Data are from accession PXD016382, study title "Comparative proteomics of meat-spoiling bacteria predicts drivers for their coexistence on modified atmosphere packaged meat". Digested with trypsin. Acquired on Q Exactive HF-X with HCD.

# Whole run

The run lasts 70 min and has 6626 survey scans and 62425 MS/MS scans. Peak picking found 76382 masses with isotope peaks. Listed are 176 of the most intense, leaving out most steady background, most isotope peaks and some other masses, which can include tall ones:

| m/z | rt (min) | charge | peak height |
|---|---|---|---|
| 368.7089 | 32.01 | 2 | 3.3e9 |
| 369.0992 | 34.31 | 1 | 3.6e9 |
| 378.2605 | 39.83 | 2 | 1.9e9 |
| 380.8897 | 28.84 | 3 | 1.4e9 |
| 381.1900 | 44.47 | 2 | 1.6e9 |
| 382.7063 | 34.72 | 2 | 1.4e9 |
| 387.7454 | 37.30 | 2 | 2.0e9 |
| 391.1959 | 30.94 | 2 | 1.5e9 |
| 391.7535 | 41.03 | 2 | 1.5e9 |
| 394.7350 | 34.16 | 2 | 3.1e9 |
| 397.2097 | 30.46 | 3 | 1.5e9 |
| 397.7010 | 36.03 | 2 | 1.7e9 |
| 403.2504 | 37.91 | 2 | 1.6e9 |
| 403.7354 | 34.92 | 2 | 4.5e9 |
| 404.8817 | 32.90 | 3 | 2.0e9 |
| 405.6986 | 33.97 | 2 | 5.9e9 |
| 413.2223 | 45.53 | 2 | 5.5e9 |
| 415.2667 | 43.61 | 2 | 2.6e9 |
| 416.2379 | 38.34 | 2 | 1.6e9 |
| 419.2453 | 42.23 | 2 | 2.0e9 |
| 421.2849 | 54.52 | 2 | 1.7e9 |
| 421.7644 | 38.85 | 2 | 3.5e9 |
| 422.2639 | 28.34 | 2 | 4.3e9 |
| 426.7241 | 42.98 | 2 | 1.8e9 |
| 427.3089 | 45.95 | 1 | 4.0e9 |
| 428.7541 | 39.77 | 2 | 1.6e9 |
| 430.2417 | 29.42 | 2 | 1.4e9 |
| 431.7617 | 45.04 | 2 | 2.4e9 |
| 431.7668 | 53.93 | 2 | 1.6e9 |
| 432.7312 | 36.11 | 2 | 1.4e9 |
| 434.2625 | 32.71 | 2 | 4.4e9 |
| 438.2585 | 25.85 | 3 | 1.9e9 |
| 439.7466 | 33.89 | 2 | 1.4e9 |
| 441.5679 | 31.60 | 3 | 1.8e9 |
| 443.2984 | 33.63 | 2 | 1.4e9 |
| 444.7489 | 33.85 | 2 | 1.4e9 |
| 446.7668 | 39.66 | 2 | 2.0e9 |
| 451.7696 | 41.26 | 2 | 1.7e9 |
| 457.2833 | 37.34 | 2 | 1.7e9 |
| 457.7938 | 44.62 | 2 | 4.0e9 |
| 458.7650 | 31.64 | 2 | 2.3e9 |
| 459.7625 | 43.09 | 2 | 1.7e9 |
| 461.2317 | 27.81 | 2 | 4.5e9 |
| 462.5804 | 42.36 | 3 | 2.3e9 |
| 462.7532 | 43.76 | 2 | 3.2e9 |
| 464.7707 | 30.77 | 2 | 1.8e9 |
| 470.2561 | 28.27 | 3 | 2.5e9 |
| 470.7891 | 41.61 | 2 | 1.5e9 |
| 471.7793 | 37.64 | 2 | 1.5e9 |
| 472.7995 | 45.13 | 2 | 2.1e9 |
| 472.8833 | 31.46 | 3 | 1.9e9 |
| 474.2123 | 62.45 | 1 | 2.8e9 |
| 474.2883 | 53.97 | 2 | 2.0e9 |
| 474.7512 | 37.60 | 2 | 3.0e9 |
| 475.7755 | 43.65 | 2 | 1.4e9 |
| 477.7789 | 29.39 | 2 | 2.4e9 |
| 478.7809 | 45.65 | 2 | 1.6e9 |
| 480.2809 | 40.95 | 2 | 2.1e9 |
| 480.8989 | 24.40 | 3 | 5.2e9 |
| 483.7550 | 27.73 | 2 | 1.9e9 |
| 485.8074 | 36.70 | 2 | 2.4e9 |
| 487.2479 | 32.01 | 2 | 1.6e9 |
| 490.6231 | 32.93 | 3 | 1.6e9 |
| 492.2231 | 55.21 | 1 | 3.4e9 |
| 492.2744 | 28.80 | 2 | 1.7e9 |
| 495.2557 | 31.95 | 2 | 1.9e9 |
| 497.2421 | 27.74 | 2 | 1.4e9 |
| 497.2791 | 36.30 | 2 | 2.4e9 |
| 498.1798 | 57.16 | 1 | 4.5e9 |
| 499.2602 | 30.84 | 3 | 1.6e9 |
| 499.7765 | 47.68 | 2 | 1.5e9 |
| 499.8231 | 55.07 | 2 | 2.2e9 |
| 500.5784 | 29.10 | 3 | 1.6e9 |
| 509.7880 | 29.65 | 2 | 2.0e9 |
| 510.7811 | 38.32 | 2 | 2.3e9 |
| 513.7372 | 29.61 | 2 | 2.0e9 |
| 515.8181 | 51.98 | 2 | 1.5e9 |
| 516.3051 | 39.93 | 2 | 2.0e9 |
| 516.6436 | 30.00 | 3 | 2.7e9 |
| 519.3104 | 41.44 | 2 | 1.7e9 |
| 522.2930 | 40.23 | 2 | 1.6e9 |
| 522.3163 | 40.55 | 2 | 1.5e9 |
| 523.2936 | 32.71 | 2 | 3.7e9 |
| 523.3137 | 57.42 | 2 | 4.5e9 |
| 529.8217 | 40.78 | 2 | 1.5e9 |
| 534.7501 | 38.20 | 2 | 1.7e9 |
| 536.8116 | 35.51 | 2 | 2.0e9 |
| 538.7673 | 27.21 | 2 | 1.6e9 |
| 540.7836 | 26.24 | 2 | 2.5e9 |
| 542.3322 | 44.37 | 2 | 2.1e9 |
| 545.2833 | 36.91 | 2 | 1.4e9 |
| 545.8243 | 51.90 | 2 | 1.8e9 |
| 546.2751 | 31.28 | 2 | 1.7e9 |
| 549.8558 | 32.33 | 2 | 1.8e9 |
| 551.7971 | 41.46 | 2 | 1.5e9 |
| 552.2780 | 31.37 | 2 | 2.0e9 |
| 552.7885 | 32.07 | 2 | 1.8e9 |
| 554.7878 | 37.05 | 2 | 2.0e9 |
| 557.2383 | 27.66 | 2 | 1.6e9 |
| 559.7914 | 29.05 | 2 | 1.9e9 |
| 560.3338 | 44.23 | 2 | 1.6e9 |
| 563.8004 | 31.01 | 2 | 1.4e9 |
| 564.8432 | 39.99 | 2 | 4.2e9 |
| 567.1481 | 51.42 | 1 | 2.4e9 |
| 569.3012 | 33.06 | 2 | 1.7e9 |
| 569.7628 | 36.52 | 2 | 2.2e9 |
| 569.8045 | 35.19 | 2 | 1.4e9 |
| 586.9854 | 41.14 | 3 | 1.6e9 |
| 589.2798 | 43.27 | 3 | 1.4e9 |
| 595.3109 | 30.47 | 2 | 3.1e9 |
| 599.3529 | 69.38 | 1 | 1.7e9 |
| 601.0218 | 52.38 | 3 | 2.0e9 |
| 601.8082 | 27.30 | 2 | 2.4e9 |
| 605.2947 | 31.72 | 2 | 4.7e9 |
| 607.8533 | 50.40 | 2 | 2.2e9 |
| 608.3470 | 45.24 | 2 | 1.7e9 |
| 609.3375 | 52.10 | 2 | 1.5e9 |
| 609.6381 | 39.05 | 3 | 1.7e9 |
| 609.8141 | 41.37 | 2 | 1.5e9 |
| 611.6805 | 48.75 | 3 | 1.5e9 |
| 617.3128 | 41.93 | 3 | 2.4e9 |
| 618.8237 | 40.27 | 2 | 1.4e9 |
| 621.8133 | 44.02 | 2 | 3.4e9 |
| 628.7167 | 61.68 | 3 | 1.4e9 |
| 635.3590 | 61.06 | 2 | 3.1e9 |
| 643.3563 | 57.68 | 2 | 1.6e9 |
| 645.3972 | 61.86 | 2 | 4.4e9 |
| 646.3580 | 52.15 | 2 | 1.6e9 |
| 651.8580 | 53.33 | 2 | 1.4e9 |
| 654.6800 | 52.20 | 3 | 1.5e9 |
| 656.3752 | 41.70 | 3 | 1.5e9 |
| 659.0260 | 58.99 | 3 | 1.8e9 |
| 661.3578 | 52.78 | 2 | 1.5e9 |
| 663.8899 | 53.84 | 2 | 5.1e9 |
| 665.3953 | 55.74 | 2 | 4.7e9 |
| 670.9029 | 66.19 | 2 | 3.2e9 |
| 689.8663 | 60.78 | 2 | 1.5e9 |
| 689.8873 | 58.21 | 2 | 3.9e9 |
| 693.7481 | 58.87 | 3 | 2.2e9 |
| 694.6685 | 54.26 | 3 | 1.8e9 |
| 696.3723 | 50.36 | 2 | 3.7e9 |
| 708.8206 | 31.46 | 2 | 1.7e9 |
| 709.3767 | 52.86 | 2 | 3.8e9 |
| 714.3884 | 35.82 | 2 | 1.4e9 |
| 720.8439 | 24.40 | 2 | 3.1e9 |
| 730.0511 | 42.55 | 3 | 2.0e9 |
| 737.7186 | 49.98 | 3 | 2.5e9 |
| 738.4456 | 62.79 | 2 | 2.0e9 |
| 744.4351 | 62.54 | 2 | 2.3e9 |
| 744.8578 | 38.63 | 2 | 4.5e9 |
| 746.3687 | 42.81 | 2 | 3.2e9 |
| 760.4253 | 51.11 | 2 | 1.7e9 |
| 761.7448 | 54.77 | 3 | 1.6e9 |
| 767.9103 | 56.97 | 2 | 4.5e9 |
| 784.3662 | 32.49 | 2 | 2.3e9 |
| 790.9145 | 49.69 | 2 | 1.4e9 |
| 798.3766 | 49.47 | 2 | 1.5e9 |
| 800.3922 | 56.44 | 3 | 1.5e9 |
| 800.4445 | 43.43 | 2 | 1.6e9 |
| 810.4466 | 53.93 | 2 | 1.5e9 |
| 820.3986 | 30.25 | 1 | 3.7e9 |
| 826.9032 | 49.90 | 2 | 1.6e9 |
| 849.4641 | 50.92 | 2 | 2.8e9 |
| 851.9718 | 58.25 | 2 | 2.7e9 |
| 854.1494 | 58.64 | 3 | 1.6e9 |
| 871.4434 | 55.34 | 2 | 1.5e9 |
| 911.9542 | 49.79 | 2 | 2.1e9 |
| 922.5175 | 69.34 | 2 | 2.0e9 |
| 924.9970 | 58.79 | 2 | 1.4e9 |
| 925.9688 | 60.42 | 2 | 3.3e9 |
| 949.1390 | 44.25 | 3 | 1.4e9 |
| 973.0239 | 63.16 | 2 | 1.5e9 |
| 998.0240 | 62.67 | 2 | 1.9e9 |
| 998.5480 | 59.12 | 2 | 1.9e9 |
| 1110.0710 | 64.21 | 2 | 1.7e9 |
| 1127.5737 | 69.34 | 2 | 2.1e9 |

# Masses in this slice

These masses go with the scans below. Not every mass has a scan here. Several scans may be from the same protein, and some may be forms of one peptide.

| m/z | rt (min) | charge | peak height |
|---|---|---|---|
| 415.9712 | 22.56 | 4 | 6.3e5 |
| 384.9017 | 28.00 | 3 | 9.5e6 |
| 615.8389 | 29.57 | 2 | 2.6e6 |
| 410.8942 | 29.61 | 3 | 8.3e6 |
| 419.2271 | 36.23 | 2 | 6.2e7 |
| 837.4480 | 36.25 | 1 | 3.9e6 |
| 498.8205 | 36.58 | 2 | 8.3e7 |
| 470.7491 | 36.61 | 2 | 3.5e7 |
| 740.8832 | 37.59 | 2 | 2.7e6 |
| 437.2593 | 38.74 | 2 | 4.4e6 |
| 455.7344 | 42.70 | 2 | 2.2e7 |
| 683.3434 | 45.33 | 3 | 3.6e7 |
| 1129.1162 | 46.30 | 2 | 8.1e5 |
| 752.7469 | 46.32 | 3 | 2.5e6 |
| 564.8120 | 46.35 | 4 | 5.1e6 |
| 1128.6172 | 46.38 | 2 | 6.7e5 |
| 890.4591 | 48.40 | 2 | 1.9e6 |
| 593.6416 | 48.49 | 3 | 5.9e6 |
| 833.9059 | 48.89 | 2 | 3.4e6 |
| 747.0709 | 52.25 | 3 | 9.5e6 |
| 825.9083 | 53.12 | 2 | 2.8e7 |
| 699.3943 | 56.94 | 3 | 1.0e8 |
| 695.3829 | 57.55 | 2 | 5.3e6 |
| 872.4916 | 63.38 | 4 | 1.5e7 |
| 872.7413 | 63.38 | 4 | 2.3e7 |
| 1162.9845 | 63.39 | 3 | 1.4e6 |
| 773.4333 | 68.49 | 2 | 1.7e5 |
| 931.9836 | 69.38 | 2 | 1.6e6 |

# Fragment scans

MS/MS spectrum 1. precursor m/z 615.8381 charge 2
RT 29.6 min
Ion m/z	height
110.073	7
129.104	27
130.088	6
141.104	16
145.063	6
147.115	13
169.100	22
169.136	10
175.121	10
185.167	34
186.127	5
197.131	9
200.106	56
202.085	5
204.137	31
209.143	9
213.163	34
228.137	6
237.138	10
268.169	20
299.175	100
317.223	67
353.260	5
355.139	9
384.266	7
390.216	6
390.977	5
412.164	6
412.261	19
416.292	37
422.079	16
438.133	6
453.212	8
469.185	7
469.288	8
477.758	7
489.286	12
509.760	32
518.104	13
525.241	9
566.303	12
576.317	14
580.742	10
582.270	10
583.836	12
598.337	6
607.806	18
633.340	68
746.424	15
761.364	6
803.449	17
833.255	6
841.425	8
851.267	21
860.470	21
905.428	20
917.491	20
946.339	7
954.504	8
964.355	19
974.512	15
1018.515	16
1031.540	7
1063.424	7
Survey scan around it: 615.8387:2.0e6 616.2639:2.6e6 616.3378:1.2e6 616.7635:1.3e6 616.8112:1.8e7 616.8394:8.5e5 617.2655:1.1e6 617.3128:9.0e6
What each peak is: 110.073 [immonium H] | 129.104 [y1-H2O+] | 130.088 [y1-NH3+] | 147.115 [y1+] | 185.167 [a2+] | 186.127 [y2-H2O+] | 204.137 [y2+] | 213.163 [b2+] | 453.212 [y9++] | 477.758 [y10-CH4SO++] | 509.760 [y10++] | 525.241 [y5+] | 566.303 [y11++] | 583.836 [p-CH4SO++] | 841.425 [y9-CH4SO+] | 905.428 [y9+] | 1018.515 [y10+]
Best hit: VLIGSHVSM[+15.9949]SGK - 85%; alternatively VLLGSHVSM[+15.9949]SGK - 10%

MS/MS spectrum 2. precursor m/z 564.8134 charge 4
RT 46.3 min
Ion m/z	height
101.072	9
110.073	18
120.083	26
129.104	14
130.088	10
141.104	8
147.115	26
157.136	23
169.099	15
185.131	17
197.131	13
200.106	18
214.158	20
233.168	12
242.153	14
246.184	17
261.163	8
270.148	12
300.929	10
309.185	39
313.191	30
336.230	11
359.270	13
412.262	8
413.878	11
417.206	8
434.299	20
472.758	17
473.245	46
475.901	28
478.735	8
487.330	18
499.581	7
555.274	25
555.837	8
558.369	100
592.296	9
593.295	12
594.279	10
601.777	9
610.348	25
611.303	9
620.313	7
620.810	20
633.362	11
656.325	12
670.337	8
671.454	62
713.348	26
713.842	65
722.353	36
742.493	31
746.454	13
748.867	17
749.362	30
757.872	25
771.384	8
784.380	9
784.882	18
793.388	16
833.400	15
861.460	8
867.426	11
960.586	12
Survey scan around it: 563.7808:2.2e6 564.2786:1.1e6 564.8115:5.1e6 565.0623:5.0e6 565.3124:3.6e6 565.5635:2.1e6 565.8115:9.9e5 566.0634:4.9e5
What each peak is: 101.072 [a1+] | 110.073 [immonium H] | 129.104 [y1-H2O+] | 130.088 [y1-NH3+] | 147.115 [y1+] | 157.136 [int. AI-CO] | 185.131 [int. AI] | 200.106 [int. AQ] | 214.158 [a2+] | 242.153 [b2+] | 246.184 [y2+] | 313.191 [int. IAQ] | 336.230 [y6++] | 359.270 [y3+] | 412.262 [int. AQIV] | 478.735 [b9-NH3++] | 487.330 [y4+] | 558.369 [y5+] | 592.296 [b12-NH3++] | 593.295 [b5-H2O+] | 594.279 [b5-NH3+] | 611.303 [b5+] | 620.313 [b13-H2O++] | 620.810 [b13-NH3++] | 656.325 [b14-NH3++] | 671.454 [y6+] | 713.348 [b15-H2O++] | 713.842 [b15-NH3++] | 722.353 [b15++] | 742.493 [y7+] | 748.867 [b16-H2O++] | 749.362 [b16-NH3++] | 757.872 [b16++] | 784.380 [b17-H2O++] | 784.882 [b17-NH3++] | 793.388 [b17++]
Best hit: QITMHPGAHVGAGADAAIAQIVK - 90%

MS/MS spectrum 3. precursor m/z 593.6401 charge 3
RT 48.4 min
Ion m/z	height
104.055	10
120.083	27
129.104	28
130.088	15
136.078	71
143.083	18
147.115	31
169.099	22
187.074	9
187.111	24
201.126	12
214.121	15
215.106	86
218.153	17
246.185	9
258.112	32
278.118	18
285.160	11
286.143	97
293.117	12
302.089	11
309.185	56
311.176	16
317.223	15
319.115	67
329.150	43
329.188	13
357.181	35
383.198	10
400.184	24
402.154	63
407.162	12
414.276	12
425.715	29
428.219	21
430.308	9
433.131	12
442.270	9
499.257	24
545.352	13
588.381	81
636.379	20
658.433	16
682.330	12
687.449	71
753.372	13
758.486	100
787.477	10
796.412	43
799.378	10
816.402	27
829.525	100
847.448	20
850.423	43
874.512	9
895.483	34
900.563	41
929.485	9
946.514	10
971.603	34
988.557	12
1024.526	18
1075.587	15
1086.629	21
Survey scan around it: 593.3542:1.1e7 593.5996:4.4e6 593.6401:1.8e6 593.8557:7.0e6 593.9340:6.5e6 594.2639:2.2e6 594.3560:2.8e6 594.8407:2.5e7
What each peak is: 104.055 [immonium M] | 120.083 [immonium F] | 129.104 [y1-H2O+] | 130.088 [y1-NH3+] | 147.115 [y1+] | 414.276 [a4+] | 425.715 [y8++] | 442.270 [b4+] | 682.330 [y6+] | 753.372 [y7+] | 799.378 [b7-NH3+] | 816.402 [b7+] | 850.423 [y8+] | 929.485 [b8+]
Best hit: KAIEEMNIPAGEAFMK - 90%
Probable second peptide in the scan: VDAAAAVGTLVAK, charge 2, m/z 593.35; its peaks: 215.106 [b2+] | 218.153 [y2+] | 286.143 [b3+] | 317.223 [y3+] | 357.181 [b4+] | 428.219 [b5+] | 430.308 [y4+] | 499.257 [b6+] | 588.381 [y6+] | 687.449 [y7+] | 758.486 [y8+] | 829.525 [y9+] | 900.563 [y10+] | 971.603 [y11+] | 1086.629 [y12+]

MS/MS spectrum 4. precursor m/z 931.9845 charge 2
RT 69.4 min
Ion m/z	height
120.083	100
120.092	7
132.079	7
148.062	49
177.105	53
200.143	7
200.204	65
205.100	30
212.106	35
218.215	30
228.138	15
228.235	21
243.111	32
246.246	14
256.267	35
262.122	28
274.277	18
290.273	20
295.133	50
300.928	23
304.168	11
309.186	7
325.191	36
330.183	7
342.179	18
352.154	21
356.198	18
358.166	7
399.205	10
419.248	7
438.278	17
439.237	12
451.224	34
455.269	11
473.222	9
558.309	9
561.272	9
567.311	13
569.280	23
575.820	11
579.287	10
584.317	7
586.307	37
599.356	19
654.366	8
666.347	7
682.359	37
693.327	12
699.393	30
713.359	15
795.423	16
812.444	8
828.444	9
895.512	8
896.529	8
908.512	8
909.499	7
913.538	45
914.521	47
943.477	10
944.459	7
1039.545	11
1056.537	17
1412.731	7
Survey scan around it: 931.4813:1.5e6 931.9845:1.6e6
What each peak is: 120.083 [immonium F] | 148.062 [y1+] | 262.122 [b2+] | 295.133 [y2+] | 304.168 [int. VGF] | 325.191 [int. PNL] | 352.154 [y3+] | 356.198 [int. LNQ] | 358.166 [int. IED] | 399.205 [int. NQVG] | 438.278 [int. PNLI] | 439.237 [int. NPNL] | 451.224 [y4+] | 455.269 [int. LNQV] | 473.222 [b4+] | 558.309 [a5+] | 561.272 [y5-H2O+] | 569.280 [b5-NH3+] | 579.287 [y5+] | 586.307 [b5+] | 682.359 [b6-NH3+] | 693.327 [y6+] | 699.393 [b6+] | 828.444 [b7+] | 943.477 [b8+] | 1056.537 [b9+]
Best hit: FNPNLIEDILNQVGFE at M+1 - 99%

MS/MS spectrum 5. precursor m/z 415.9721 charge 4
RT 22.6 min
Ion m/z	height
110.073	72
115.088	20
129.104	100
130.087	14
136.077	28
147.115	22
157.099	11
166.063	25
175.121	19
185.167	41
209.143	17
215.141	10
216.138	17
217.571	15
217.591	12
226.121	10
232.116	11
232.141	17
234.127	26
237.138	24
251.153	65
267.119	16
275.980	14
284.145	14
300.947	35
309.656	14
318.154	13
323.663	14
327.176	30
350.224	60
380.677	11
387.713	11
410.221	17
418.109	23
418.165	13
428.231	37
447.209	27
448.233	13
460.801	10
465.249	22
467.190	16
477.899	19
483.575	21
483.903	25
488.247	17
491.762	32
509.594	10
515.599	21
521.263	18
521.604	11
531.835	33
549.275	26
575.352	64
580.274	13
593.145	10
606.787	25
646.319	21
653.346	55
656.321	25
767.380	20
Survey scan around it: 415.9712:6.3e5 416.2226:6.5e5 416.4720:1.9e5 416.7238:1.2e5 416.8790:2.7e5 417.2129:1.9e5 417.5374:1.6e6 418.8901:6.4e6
What each peak is: 110.073 [immonium H] | 129.104 [y1-H2O+] | 130.087 [y1-NH3+] | 147.115 [y1+] | 185.167 [a2+] | 216.138 [b4-H2O++] | 327.176 [y6++] | 350.224 [b3+] | 410.221 [y4-H2O+] | 428.231 [y4+] | 448.233 [y8++] | 465.249 [int. IHVN[+0.9840]] | 467.190 [int. HVN[+0.9840]D] | 483.575 [y13+++] | 491.762 [y9++] | 521.263 [y14+++] | 549.275 [y10++] | 606.787 [y11++] | 653.346 [y6+] | 656.321 [y12++] | 767.380 [y7+]
Best hit: VIHVN[+0.9840]DSKNPQGSHK - 98%

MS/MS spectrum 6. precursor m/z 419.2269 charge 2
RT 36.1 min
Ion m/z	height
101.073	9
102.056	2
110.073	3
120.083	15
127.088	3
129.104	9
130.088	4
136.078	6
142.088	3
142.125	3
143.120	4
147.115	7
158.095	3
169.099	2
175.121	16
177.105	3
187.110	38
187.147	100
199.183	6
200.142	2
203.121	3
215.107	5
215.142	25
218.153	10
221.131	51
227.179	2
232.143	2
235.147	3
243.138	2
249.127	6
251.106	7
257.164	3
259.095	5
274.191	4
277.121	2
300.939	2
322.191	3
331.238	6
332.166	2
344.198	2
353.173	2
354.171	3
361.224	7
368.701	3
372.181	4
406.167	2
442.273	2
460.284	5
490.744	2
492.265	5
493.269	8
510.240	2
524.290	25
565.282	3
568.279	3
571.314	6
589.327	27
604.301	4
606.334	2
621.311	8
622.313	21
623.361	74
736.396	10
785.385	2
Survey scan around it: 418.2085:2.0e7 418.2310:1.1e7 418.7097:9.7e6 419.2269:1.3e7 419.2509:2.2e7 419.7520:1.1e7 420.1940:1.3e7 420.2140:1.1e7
What each peak is: 102.056 [immonium E] | 120.083 [immonium F] | 129.104 [y1-H2O+] | 130.088 [y1-NH3+] | 147.115 [y1+] | 200.142 [y2-H2O+] | 218.153 [y2+] | 221.131 [a2+] | 249.127 [b2+] | 331.238 [y3+] | 354.171 [int. EEL-H2O] | 368.701 [y6++] | 372.181 [int. EEL] | 406.167 [int. FEE] | 442.273 [y4-H2O+] | 460.284 [y4+] | 571.314 [y5-H2O+] | 589.327 [y5+] | 736.396 [y6+]
Best hit: TFEELAK - 99%

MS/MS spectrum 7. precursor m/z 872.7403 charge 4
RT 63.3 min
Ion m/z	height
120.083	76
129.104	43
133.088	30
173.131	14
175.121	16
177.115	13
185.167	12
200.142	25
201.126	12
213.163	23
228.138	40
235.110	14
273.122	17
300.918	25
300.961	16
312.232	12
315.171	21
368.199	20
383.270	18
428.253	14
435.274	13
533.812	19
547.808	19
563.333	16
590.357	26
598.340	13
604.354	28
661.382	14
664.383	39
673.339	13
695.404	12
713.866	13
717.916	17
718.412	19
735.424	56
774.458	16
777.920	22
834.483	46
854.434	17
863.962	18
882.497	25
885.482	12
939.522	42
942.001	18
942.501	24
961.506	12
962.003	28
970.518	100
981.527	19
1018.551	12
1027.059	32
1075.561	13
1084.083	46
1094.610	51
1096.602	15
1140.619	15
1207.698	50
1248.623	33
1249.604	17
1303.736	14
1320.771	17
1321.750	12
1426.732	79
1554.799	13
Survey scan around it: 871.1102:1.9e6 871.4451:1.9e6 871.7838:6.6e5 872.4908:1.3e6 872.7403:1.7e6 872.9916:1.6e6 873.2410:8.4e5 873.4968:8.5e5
What each peak is: 120.083 [immonium F] | 173.131 [a2+] | 175.121 [y1+] | 185.167 [int. IV-CO] | 200.142 [int. NI-CO] | 201.126 [b2+] | 213.163 [int. IV] | 228.138 [int. NI] | 273.122 [int. GNT] | 312.232 [int. IVV] | 315.171 [b3+] | 428.253 [b4+] | 435.274 [y3+] | 547.808 [b10++] | 563.333 [y4+] | 604.354 [b11++] | 664.383 [y5+] | 713.866 [y12++] | 717.916 [b13++] | 718.412 [b13++ isotope] | 735.424 [y6+] | 774.458 [b14++] | 777.920 [y13++] | 834.483 [b8+] | 882.497 [y7+] | 939.522 [y8+] | 942.001 [y16++] | 942.501 [y16++ isotope] | 961.506 [y17-H2O++] | 962.003 [y17-NH3++] | 970.518 [y17++] | 1018.551 [y18-NH3++] | 1027.059 [y18++] | 1075.561 [y19-NH3++] | 1084.083 [y19++] | 1094.610 [b10+] | 1140.619 [y20++] | 1207.698 [b11+] | 1303.736 [b12-NH3+] | 1320.771 [b12+] | 1426.732 [y12+] | 1554.799 [y13+]
Best hit: LSNIVVHAPYIINLGNTIKPENFGFATQFLR at M+1 - 99%

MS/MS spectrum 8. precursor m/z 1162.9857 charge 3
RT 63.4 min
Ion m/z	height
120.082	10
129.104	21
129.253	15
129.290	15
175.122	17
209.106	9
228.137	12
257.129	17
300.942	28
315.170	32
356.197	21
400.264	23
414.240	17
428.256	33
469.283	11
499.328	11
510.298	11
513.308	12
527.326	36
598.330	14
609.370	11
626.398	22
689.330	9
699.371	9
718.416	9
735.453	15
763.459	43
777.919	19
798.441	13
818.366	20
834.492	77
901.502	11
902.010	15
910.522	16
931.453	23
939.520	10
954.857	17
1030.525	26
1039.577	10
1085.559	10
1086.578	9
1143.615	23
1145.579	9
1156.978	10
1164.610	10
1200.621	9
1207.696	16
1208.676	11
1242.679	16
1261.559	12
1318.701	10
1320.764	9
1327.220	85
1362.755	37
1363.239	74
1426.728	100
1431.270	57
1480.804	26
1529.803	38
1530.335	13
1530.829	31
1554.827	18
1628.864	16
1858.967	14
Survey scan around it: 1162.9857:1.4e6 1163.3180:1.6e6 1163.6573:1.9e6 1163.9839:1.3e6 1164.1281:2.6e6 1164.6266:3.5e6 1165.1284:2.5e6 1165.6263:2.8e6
What each peak is: 120.082 [immonium F] | 175.122 [y1+] | 209.106 [int. HA] | 228.137 [int. NI] | 315.170 [b3+] | 414.240 [int. SNIV] | 428.256 [b4+] | 499.328 [a5+] | 510.298 [b5-NH3+] | 527.326 [b5+] | 609.370 [b6-NH3+] | 626.398 [b6+] | 763.459 [b7+] | 777.919 [y13++] | 834.492 [b8+] | 901.502 [b17-H2O++] | 902.010 [b17-NH3++] | 910.522 [b17++] | 939.520 [y8+] | 1086.578 [y9+] | 1156.978 [p-H2O+++] | 1200.621 [y10+] | 1207.696 [b11+] | 1318.701 [y23-NH3++] | 1320.764 [b12+] | 1327.220 [y23++] | 1362.755 [y24++] | 1426.728 [y12+] | 1431.270 [y25++] | 1480.804 [y26++] | 1530.335 [y27++] | 1530.829 [y27++ isotope] | 1554.827 [y13+]
Best hit: LSNIVVHAPYIINLGNTIKPENFGFATQFLR - 99%

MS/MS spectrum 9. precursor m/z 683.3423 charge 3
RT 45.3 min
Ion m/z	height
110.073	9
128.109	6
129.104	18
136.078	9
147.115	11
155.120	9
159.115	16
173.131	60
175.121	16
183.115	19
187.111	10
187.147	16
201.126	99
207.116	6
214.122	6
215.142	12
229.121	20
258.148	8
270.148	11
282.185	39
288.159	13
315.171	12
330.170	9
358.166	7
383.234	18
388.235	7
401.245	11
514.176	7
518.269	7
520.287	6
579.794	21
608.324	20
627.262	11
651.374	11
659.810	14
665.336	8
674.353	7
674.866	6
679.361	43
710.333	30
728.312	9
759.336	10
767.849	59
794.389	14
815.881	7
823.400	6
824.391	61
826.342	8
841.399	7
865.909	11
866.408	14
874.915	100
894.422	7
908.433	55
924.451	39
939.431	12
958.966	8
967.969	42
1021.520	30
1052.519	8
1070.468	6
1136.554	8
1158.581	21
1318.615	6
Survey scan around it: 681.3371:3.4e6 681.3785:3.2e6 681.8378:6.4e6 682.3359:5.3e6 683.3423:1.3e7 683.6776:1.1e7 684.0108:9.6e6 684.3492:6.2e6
What each peak is: 110.073 [immonium H] | 136.078 [immonium Y] | 159.115 [int. SV-CO] | 173.131 [a2+] | 175.121 [y1+] | 183.115 [b2-H2O+] | 187.111 [int. SV] | 187.147 [int. TL-CO] | 201.126 [b2+] | 214.122 [int. NV] | 215.142 [int. TL] | 229.121 [int. LD] | 270.148 [int. SVT-H2O] | 282.185 [b3-H2O+] | 288.159 [int. SVT] | 330.170 [int. TLD] | 383.234 [b4-H2O+] | 388.235 [y3+] | 401.245 [b4+] | 514.176 [int. DTC[+57.0215]H] | 579.794 [y10++] | 608.324 [y5+] | 659.810 [y11++] | 679.361 [y6+] | 710.333 [y12++] | 759.336 [y13-NH3++] | 767.849 [y13++] | 794.389 [y7+] | 815.881 [y14-NH3++] | 824.391 [y14++] | 865.909 [y15-H2O++] | 866.408 [y15-NH3++] | 874.915 [y15++] | 908.433 [y8+] | 924.451 [y16++] | 958.966 [y17-H2O++] | 967.969 [y17++] | 1021.520 [y9+] | 1158.581 [y10+] | 1318.615 [y11+]
Best hit: LSVTLDTC[+57.0215]HINDAGYNVR - 99%

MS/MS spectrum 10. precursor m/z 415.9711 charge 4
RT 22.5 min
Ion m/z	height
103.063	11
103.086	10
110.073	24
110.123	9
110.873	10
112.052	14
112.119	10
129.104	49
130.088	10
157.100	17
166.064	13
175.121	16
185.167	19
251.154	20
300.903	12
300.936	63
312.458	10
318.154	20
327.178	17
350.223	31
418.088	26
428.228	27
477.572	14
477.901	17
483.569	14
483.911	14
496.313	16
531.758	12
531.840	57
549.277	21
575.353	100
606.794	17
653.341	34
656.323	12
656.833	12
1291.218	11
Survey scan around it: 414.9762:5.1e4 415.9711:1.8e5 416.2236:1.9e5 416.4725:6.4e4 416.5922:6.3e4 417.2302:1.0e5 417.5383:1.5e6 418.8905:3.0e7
The same precursor as scan 5 and at about the same time. Shared peaks include that scan's b3+, y4+, y6+, y6++, y10++, y11++, y12++ and y13+++.
What each peak is: 110.073 [immonium H] | 129.104 [y1-H2O+] | 130.088 [y1-NH3+] | 185.167 [a2+] | 327.178 [y6++] | 350.223 [b3+] | 428.228 [y4+] | 483.569 [y13+++] | 549.277 [y10++] | 606.794 [y11++] | 653.341 [y6+] | 656.323 [y12++]
Best hit: VIHVN[+0.9840]DSKNPQGSHK - 85%; alternatively VIHVNDSKN[+0.9840]PQGSHK - 5%

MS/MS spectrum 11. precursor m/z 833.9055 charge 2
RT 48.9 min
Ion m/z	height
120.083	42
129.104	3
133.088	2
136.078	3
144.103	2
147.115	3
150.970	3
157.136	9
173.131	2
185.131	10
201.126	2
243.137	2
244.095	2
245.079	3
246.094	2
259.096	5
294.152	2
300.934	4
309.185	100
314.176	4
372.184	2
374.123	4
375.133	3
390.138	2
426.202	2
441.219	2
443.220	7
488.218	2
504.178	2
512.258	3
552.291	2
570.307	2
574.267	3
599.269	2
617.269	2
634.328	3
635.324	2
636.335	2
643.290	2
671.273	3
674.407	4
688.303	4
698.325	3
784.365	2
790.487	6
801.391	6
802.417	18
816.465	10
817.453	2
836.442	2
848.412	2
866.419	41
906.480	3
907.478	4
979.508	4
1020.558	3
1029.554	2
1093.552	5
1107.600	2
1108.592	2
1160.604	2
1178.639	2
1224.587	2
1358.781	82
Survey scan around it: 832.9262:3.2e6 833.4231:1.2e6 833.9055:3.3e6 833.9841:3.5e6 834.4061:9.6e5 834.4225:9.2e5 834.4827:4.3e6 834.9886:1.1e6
What each peak is: 120.083 [immonium F] | 129.104 [y1-H2O+] | 147.115 [y1+] | 157.136 [a2+] | 185.131 [b2+] | 294.152 [y2+] | 314.176 [b3+] | 372.184 [int. IEE] | 390.138 [int. EEM] | 426.202 [int. PAGEA] | 441.219 [y3+] | 443.220 [b4+] | 512.258 [y4+] | 574.267 [b5+] | 634.328 [y6-CH4SO+] | 671.273 [b6-NH3+] | 688.303 [b6+] | 698.325 [y6+] | 784.365 [b7-NH3+] | 801.391 [b7+] | 802.417 [y8-CH4SO+] | 848.412 [y8-H2O+] | 866.419 [y8+] | 979.508 [y9+] | 1029.554 [y10-CH4SO+] | 1093.552 [y10+] | 1224.587 [y11+]
Best hit: AIEEMNIPAGEAFM[+15.9949]K - 99%

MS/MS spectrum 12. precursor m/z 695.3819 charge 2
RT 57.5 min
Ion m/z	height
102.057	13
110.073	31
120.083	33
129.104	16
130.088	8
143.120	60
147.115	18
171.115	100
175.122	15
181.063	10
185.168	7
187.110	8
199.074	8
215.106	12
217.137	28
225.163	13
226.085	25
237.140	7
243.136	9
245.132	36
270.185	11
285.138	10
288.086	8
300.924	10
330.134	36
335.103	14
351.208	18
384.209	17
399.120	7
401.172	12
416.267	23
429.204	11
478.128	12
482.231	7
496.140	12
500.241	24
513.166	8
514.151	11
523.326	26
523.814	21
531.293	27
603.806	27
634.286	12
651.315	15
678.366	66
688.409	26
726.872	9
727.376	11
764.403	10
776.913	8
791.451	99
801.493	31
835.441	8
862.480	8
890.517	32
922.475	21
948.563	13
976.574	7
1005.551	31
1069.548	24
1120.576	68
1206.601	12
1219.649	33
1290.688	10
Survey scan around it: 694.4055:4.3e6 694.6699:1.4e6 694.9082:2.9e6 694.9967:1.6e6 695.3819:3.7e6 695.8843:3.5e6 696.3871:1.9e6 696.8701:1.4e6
What each peak is: 120.083 [immonium F] | 143.120 [a2+] | 171.115 [b2+] | 175.122 [y1+] | 187.110 [int. VD-CO] | 215.106 [int. VD] | 270.185 [b3+] | 330.134 [int. VDD] | 401.172 [int. AVDD] | 416.267 [y3+] | 429.204 [int. VDDV] | 482.231 [b5-H2O+] | 500.241 [b5+] | 531.293 [y4+] | 678.366 [y5+] | 791.451 [y6+] | 890.517 [y7+] | 1005.551 [y8+] | 1120.576 [y9+] | 1219.649 [y10+] | 1290.688 [y11+]
Best hit: VAVDDVLFDQLR - 99%
Probable second peptide in the scan: ENGDDVFVHFSAIQGDGFK, charge 3, m/z 694.67; its peaks: 147.115 [y1+] | 351.208 [y3+] | 651.315 [y6+] | 764.403 [y7+] | 835.441 [y8+] | 922.475 [y9+] | 1069.548 [y10+] | 1206.601 [y11+]

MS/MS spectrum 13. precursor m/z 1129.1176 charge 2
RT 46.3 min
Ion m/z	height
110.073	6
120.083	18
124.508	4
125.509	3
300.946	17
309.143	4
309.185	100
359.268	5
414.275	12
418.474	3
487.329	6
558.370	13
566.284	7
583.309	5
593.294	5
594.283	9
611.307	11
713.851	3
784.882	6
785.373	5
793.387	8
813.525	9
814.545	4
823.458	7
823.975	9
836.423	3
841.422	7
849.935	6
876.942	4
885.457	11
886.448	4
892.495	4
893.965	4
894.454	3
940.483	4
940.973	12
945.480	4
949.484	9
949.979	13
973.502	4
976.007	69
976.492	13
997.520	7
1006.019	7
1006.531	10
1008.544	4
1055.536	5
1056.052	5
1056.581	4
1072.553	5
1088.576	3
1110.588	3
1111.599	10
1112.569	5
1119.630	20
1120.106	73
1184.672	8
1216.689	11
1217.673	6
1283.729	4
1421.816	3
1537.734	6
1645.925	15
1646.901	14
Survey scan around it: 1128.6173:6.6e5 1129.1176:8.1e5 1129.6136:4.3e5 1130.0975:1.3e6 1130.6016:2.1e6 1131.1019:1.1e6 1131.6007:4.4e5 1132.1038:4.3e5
What each peak is: 110.073 [immonium H] | 359.268 [y3+] | 487.329 [y4+] | 558.370 [y5+] | 583.309 [a5+] | 593.294 [b5-H2O+] | 594.283 [b5-NH3+] | 611.307 [b5+] | 713.851 [b15-NH3++] | 784.882 [b17-NH3++] | 793.387 [b17++] | 813.525 [y8+] | 823.458 [y18++] | 836.423 [b8+] | 841.422 [b18-NH3++] | 849.935 [b18++] | 876.942 [b19-NH3++] | 885.457 [b19++] | 940.483 [b20-H2O++] | 940.973 [b20-NH3++] | 949.484 [b20++] | 949.979 [b20++ isotope] | 997.520 [b21-NH3++] | 1006.019 [b21++] | 1055.536 [b22++] | 1056.052 [y22-NH3++] | 1072.553 [b10+] | 1120.106 [p-NH3++] | 1184.672 [y13+] | 1283.729 [y14+] | 1645.925 [y18+]
Best hit: QITMHPGAHVGAGADAAIAQIVK at M+1 - 99%

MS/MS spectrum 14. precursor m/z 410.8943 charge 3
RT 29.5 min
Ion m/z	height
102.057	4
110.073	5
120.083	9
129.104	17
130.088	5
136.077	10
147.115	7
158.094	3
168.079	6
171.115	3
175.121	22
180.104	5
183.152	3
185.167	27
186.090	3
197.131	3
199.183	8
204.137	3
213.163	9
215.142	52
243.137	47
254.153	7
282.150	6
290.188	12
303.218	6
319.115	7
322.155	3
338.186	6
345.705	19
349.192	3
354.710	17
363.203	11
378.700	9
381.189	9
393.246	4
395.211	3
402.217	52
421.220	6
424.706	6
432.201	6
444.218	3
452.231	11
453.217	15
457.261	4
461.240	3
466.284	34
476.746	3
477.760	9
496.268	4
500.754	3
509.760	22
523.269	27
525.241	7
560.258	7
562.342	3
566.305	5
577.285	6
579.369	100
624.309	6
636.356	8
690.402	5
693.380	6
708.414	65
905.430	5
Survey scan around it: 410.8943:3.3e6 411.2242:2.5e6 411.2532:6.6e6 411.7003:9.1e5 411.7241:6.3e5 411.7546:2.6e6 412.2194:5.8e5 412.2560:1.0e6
Same neutral mass as scan 1, in a different charge state and at about the same time. The peaks in common include that scan's b2+, y1+, y2+, y5+, y9+, y9++, y10++ and y11++.
What each peak is: 110.073 [immonium H] | 129.104 [y1-H2O+] | 130.088 [y1-NH3+] | 147.115 [y1+] | 185.167 [a2+] | 204.137 [y2+] | 213.163 [b2+] | 349.192 [y7-CH4SO++] | 381.189 [y7++] | 421.220 [y9-CH4SO++] | 424.706 [y8++] | 453.217 [y9++] | 461.240 [y5-CH4SO+] | 477.760 [y10-CH4SO++] | 500.754 [y10-H2O++] | 509.760 [y10++] | 525.241 [y5+] | 566.305 [y11++] | 624.309 [y6+] | 905.430 [y9+]
Best hit: VLIGSHVSM[+15.9949]SGK - 85%; alternatively VLLGSHVSM[+15.9949]SGK - 10%

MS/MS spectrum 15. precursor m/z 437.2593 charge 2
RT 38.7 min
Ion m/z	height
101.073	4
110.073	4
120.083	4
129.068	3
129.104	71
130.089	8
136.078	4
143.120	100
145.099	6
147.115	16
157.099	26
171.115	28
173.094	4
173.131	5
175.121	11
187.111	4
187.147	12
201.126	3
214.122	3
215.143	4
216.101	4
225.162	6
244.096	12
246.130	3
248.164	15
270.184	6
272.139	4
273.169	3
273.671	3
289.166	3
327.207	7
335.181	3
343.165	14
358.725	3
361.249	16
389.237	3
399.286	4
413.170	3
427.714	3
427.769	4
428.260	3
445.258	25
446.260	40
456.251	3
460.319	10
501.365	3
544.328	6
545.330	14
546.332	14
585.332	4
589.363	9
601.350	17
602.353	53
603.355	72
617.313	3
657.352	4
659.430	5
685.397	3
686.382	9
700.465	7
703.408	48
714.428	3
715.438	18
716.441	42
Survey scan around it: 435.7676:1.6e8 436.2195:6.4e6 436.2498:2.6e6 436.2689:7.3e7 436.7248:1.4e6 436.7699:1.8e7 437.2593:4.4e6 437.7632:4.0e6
What each peak is: 129.104 [y1-H2O+] | 130.089 [y1-NH3+] | 143.120 [a2+] | 147.115 [y1+] | 171.115 [b2+] | 248.164 [y2+] | 343.165 [int. NEV] | 361.249 [y3+] | 428.260 [p-H2O++] | 456.251 [int. LNEV] | 460.319 [y4+] | 589.363 [y5+] | 685.397 [y6-H2O+] | 686.382 [y6-NH3+] | 703.408 [y6+]
Best hit: GLNEVLTK - 90%

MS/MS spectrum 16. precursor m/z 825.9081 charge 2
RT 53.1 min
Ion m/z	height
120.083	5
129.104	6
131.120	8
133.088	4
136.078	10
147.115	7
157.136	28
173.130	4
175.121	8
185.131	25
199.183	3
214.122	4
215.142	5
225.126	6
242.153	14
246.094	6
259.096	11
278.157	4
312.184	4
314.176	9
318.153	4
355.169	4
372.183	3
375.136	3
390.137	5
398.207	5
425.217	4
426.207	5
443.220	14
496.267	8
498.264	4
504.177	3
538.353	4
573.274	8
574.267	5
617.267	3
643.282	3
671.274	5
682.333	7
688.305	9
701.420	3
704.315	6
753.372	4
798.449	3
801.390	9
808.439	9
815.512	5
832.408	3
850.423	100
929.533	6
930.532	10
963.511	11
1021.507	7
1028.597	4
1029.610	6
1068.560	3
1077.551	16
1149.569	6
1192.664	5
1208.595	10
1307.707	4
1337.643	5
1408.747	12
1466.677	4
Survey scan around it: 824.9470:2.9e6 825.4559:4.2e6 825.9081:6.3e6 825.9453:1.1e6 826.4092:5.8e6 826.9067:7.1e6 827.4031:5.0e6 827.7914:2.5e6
Against scan 11, the neutral mass is about 15.99 Da lighter. Recurring here: that scan's b2+, b3+, b4+, b5+, b6+, b7+ and y1+. Moved by the same mass: that scan's y2+ to 278.157, y4+ to 496.267, y6+ to 682.333, y8+ to 850.423, y9+ to 963.511.
What each peak is: 120.083 [immonium F] | 129.104 [y1-H2O+] | 147.115 [y1+] | 157.136 [a2+] | 185.131 [b2+] | 246.094 [int. MN] | 259.096 [int. EE] | 278.157 [y2+] | 314.176 [b3+] | 355.169 [int. PAGE] | 372.183 [int. IEE] | 375.136 [int. EMN] | 390.137 [int. EEM] | 443.220 [b4+] | 496.267 [y4+] | 573.274 [int. PAGEAF] | 574.267 [b5+] | 671.274 [b6-NH3+] | 682.333 [y6+] | 688.305 [b6+] | 753.372 [y7+] | 801.390 [b7+] | 832.408 [y8-H2O+] | 850.423 [y8+] | 963.511 [y9+] | 1077.551 [y10+] | 1208.595 [y11+] | 1337.643 [y12+] | 1466.677 [y13+]
Best hit: AIEEMNIPAGEAFMK - 99%

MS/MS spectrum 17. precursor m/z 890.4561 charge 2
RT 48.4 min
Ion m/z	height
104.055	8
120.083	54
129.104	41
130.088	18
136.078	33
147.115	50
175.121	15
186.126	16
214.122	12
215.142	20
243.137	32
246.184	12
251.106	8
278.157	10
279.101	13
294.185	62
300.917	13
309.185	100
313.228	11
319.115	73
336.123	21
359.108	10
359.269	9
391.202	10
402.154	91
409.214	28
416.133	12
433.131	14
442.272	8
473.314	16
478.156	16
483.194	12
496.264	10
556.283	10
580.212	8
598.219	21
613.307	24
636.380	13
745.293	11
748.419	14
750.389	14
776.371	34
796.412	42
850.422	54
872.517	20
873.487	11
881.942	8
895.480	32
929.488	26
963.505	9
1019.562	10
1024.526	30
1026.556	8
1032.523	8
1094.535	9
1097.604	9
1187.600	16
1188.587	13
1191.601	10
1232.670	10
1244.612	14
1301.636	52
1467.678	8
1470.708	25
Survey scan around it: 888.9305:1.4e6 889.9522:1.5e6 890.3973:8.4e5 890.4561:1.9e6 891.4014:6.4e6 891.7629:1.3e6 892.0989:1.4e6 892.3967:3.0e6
What each peak is: 104.055 [immonium M] | 120.083 [immonium F] | 129.104 [y1-H2O+] | 130.088 [y1-NH3+] | 147.115 [y1+] | 278.157 [y2+] | 313.228 [b3+] | 442.272 [b4+] | 496.264 [y4+] | 850.422 [y8+] | 929.488 [b8+] | 963.505 [y9+]
Best hit: KAIEEMNIPAGEAFMK at M+1 - 90%

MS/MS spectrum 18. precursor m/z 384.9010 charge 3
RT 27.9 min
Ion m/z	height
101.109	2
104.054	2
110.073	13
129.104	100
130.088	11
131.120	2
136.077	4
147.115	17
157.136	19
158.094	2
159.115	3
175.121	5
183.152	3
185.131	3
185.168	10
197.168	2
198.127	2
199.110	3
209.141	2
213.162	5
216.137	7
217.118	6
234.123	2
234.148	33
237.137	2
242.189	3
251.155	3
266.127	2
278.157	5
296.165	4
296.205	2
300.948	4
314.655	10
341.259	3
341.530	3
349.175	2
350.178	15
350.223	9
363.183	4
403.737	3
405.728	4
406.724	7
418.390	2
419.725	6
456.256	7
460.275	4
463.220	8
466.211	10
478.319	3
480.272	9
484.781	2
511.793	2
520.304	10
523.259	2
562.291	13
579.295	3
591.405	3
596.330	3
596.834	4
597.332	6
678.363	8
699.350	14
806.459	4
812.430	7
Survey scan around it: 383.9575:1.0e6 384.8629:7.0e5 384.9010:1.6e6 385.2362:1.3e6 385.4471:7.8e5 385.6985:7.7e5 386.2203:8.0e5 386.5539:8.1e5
What each peak is: 101.109 [immonium K] | 110.073 [immonium H] | 129.104 [y1-H2O+] | 130.088 [y1-NH3+] | 147.115 [y1+] | 216.137 [y2-H2O+] | 217.118 [y2-NH3+] | 234.148 [y2+] | 242.189 [b2+] | 296.205 [b5++] | 341.259 [b3+] | 349.175 [y3+] | 350.178 [y6++] | 350.223 [int. VIH] | 406.724 [y7++] | 456.256 [y8++] | 460.275 [b8++] | 463.220 [y4+] | 466.211 [int. HVND] | 478.319 [int. KVIH] | 511.793 [y9-NH3++] | 520.304 [y9++] | 562.291 [y5+] | 591.405 [b5+] | 699.350 [y6+] | 812.430 [y7+]
Best hit: LKVIHVNDSK - 99%

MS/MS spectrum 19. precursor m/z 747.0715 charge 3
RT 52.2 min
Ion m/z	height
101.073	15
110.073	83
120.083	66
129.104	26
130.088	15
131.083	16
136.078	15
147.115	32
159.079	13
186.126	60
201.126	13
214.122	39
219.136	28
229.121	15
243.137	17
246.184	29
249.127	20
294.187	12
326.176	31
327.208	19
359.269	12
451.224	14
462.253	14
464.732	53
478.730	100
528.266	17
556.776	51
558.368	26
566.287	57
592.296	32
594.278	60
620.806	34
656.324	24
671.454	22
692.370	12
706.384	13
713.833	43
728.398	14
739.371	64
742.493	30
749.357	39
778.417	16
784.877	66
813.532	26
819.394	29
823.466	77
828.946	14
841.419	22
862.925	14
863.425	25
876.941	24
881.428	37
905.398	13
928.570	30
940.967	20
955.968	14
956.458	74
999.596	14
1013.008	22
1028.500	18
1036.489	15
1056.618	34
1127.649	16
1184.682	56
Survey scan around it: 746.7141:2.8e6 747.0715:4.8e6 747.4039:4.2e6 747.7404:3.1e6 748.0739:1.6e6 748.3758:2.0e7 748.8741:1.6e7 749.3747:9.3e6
Against scan 2, this peptide measures about 17.03 Da lighter. Shared peaks include that scan's y1+, y2+, y3+, y5+, y6+ and y7+. Moved by the same mass, divided by the ion's charge: scan 2's b5+ to 594.278, b15++ to 713.833, b16++ to 749.357, b17++ to 784.877.
What each peak is: 101.073 [immonium Q] | 110.073 [immonium H] | 129.104 [y1-H2O+] | 130.088 [y1-NH3+] | 147.115 [y1+] | 246.184 [y2+] | 326.176 [b3+] | 327.208 [int. AAIA] | 359.269 [y3+] | 462.253 [int. PGAHV] | 478.730 [b9++] | 528.266 [b10++] | 556.776 [b11++] | 558.368 [y5+] | 566.287 [a5+] | 592.296 [b12++] | 594.278 [b5+] | 620.806 [b13++] | 656.324 [b14++] | 671.454 [y6+] | 713.833 [b15++] | 742.493 [y7+] | 749.357 [b16++] | 784.877 [b17++] | 813.532 [y8+] | 819.394 [b8+] | 823.466 [y18++] | 841.419 [b18++] | 876.941 [b19++] | 940.967 [b20++] | 956.458 [b9+] | 999.596 [y10+] | 1056.618 [y11+] | 1127.649 [y12+] | 1184.682 [y13+]
Best hit: [-17.0265]-QITMHPGAHVGAGADAAIAQIVK - 99%

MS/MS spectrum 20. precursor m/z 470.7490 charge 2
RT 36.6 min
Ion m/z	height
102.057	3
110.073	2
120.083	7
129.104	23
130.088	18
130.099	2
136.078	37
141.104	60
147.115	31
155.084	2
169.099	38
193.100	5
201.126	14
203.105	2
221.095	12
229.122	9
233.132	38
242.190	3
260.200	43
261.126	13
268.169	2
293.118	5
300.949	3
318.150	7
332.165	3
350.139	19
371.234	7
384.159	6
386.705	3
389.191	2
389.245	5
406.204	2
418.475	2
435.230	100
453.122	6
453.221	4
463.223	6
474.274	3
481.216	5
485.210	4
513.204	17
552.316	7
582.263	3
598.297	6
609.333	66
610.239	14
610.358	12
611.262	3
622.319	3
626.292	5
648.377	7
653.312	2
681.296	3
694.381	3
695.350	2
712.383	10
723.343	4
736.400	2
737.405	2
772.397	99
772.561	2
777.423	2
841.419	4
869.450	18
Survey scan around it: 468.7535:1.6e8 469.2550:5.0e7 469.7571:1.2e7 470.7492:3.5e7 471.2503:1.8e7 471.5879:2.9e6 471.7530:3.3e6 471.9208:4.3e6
What each peak is: 102.057 [immonium E] | 129.104 [y1-H2O+] | 130.088 [y1-NH3+] | 136.078 [immonium Y] | 141.104 [a2+] | 147.115 [y1+] | 169.099 [b2+] | 193.100 [int. YG-CO] | 221.095 [int. YG] | 233.132 [int. PY-CO] | 242.190 [y2-H2O+] | 260.200 [y2+] | 261.126 [int. PY] | 293.118 [int. YE] | 318.150 [int. PYG] | 332.165 [b3+] | 350.139 [int. GYE] | 371.234 [y3-H2O+] | 384.159 [int. YGY] | 386.705 [y6++] | 389.191 [b4+] | 389.245 [y3+] | 406.204 [int. YEI] | 435.230 [y7++] | 463.223 [int. GYEI] | 481.216 [int. PYGY] | 513.204 [int. YGYE] | 552.316 [y4+] | 609.333 [y5+] | 681.296 [b6+] | 723.343 [int. PYGYEI] | 772.397 [y6+] | 869.450 [y7+]
Best hit: APYGYEIK - 99%

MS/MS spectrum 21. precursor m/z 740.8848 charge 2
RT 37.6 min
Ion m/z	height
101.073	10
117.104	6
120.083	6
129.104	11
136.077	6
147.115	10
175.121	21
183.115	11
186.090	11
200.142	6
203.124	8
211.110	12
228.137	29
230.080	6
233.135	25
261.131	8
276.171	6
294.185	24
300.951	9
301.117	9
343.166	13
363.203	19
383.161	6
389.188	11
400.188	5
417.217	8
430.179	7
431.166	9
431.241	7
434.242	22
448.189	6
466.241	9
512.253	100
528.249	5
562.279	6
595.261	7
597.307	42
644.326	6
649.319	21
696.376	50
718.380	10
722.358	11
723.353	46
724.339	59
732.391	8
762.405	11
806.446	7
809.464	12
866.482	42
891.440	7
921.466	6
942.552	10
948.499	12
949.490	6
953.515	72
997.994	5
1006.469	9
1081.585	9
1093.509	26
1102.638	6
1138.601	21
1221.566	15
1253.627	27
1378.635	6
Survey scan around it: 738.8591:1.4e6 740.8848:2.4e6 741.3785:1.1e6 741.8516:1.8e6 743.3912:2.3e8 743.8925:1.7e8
What each peak is: 101.073 [immonium Q] | 136.077 [immonium Y] | 175.121 [y1+] | 186.090 [int. GQ] | 200.142 [a2+] | 211.110 [b2-NH3+] | 228.137 [b2+] | 230.080 [int. ND] | 276.171 [y2+] | 301.117 [int. DGQ] | 343.166 [b3+] | 363.203 [y3+] | 383.161 [b4-NH3+] | 400.188 [b4+] | 417.217 [y4-NH3+] | 434.242 [y4+] | 528.249 [b5+] | 597.307 [y5+] | 696.376 [y6+] | 809.464 [y7+] | 866.482 [y8+] | 953.515 [y9+] | 1081.585 [y10+] | 1138.601 [y11+] | 1253.627 [y12+]
Best hit: LNDGQSGIVYASTR - 99%

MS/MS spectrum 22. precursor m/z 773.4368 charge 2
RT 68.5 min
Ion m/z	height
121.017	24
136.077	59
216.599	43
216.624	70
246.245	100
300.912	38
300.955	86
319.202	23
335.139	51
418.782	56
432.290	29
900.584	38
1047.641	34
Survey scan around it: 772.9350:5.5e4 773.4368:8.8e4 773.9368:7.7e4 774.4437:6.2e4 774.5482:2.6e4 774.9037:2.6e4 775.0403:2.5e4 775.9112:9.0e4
What each peak is: 136.077 [immonium Y] | 319.202 [y3+] | 335.139 [b3+] | 432.290 [y4+] | 900.584 [y8+] | 1047.641 [y9+]
Best hit: YGNYFLEILLTAK at M+1 - 90%

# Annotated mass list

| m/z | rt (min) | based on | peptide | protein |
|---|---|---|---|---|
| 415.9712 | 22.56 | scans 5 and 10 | VIHVN[+0.9840]DSKNPQGSHK | nfo |
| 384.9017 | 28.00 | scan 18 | LKVIHVNDSK | nfo |
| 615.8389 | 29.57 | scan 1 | VLIGSHVSM[+15.9949]SGK | nfo |
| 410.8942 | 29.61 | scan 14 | VLIGSHVSM[+15.9949]SGK | nfo |
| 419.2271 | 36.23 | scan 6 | TFEELAK | nfo |
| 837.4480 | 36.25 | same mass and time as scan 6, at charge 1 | TFEELAK | nfo |
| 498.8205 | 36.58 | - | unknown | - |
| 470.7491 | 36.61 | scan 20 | APYGYEIK | nfo |
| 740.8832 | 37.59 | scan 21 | LNDGQSGIVYASTR | recQ |
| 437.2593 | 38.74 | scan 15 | GLNEVLTK | nfo |
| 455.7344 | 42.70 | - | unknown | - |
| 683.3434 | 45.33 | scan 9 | LSVTLDTC[+57.0215]HINDAGYNVR | nfo |
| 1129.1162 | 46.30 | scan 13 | QITMHPGAHVGAGADAAIAQIVK at M+1 | nfo |
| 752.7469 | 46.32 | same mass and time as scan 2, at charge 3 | QITMHPGAHVGAGADAAIAQIVK | nfo |
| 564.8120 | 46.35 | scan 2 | QITMHPGAHVGAGADAAIAQIVK | nfo |
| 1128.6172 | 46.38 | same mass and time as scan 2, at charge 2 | QITMHPGAHVGAGADAAIAQIVK | nfo |
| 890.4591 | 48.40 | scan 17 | KAIEEMNIPAGEAFMK at M+1 | nfo |
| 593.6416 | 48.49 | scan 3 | KAIEEMNIPAGEAFMK | nfo |
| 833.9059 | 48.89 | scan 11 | AIEEMNIPAGEAFM[+15.9949]K | nfo |
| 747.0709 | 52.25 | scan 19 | [-17.0265]-QITMHPGAHVGAGADAAIAQIVK | nfo |
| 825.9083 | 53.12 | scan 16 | AIEEMNIPAGEAFMK | nfo |
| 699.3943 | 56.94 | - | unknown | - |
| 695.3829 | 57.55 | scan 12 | VAVDDVLFDQLR | recQ |
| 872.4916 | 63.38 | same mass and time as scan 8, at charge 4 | LSNIVVHAPYIINLGNTIKPENFGFATQFLR | nfo |
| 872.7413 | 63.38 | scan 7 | LSNIVVHAPYIINLGNTIKPENFGFATQFLR at M+1 | nfo |
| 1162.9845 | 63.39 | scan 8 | LSNIVVHAPYIINLGNTIKPENFGFATQFLR | nfo |
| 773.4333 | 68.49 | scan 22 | YGNYFLEILLTAK at M+1 | recQ |
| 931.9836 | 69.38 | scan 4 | FNPNLIEDILNQVGFE at M+1 | nfo |

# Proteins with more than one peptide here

- Scans 1, 2, 3, 4, 5, 6, 7, 8, 9, 10, 11, 13, 14, 15, 16, 17, 18, 19 and 20: 12 peptides of Probable endonuclease 4 (nfo, A0AAW9K0E1). These scans cover residues 2-13, 44-59, 63-93, 106-136, 157-163, 174-191, 210-226, 272-279 and 286-301 of its 301 residues.
- Scans 12, 21 and 22: 3 peptides of DNA helicase RecQ (recQ, A0AAW9K2P4). These scans cover residues 226-239, 512-523 and 574-586 of its 589 residues.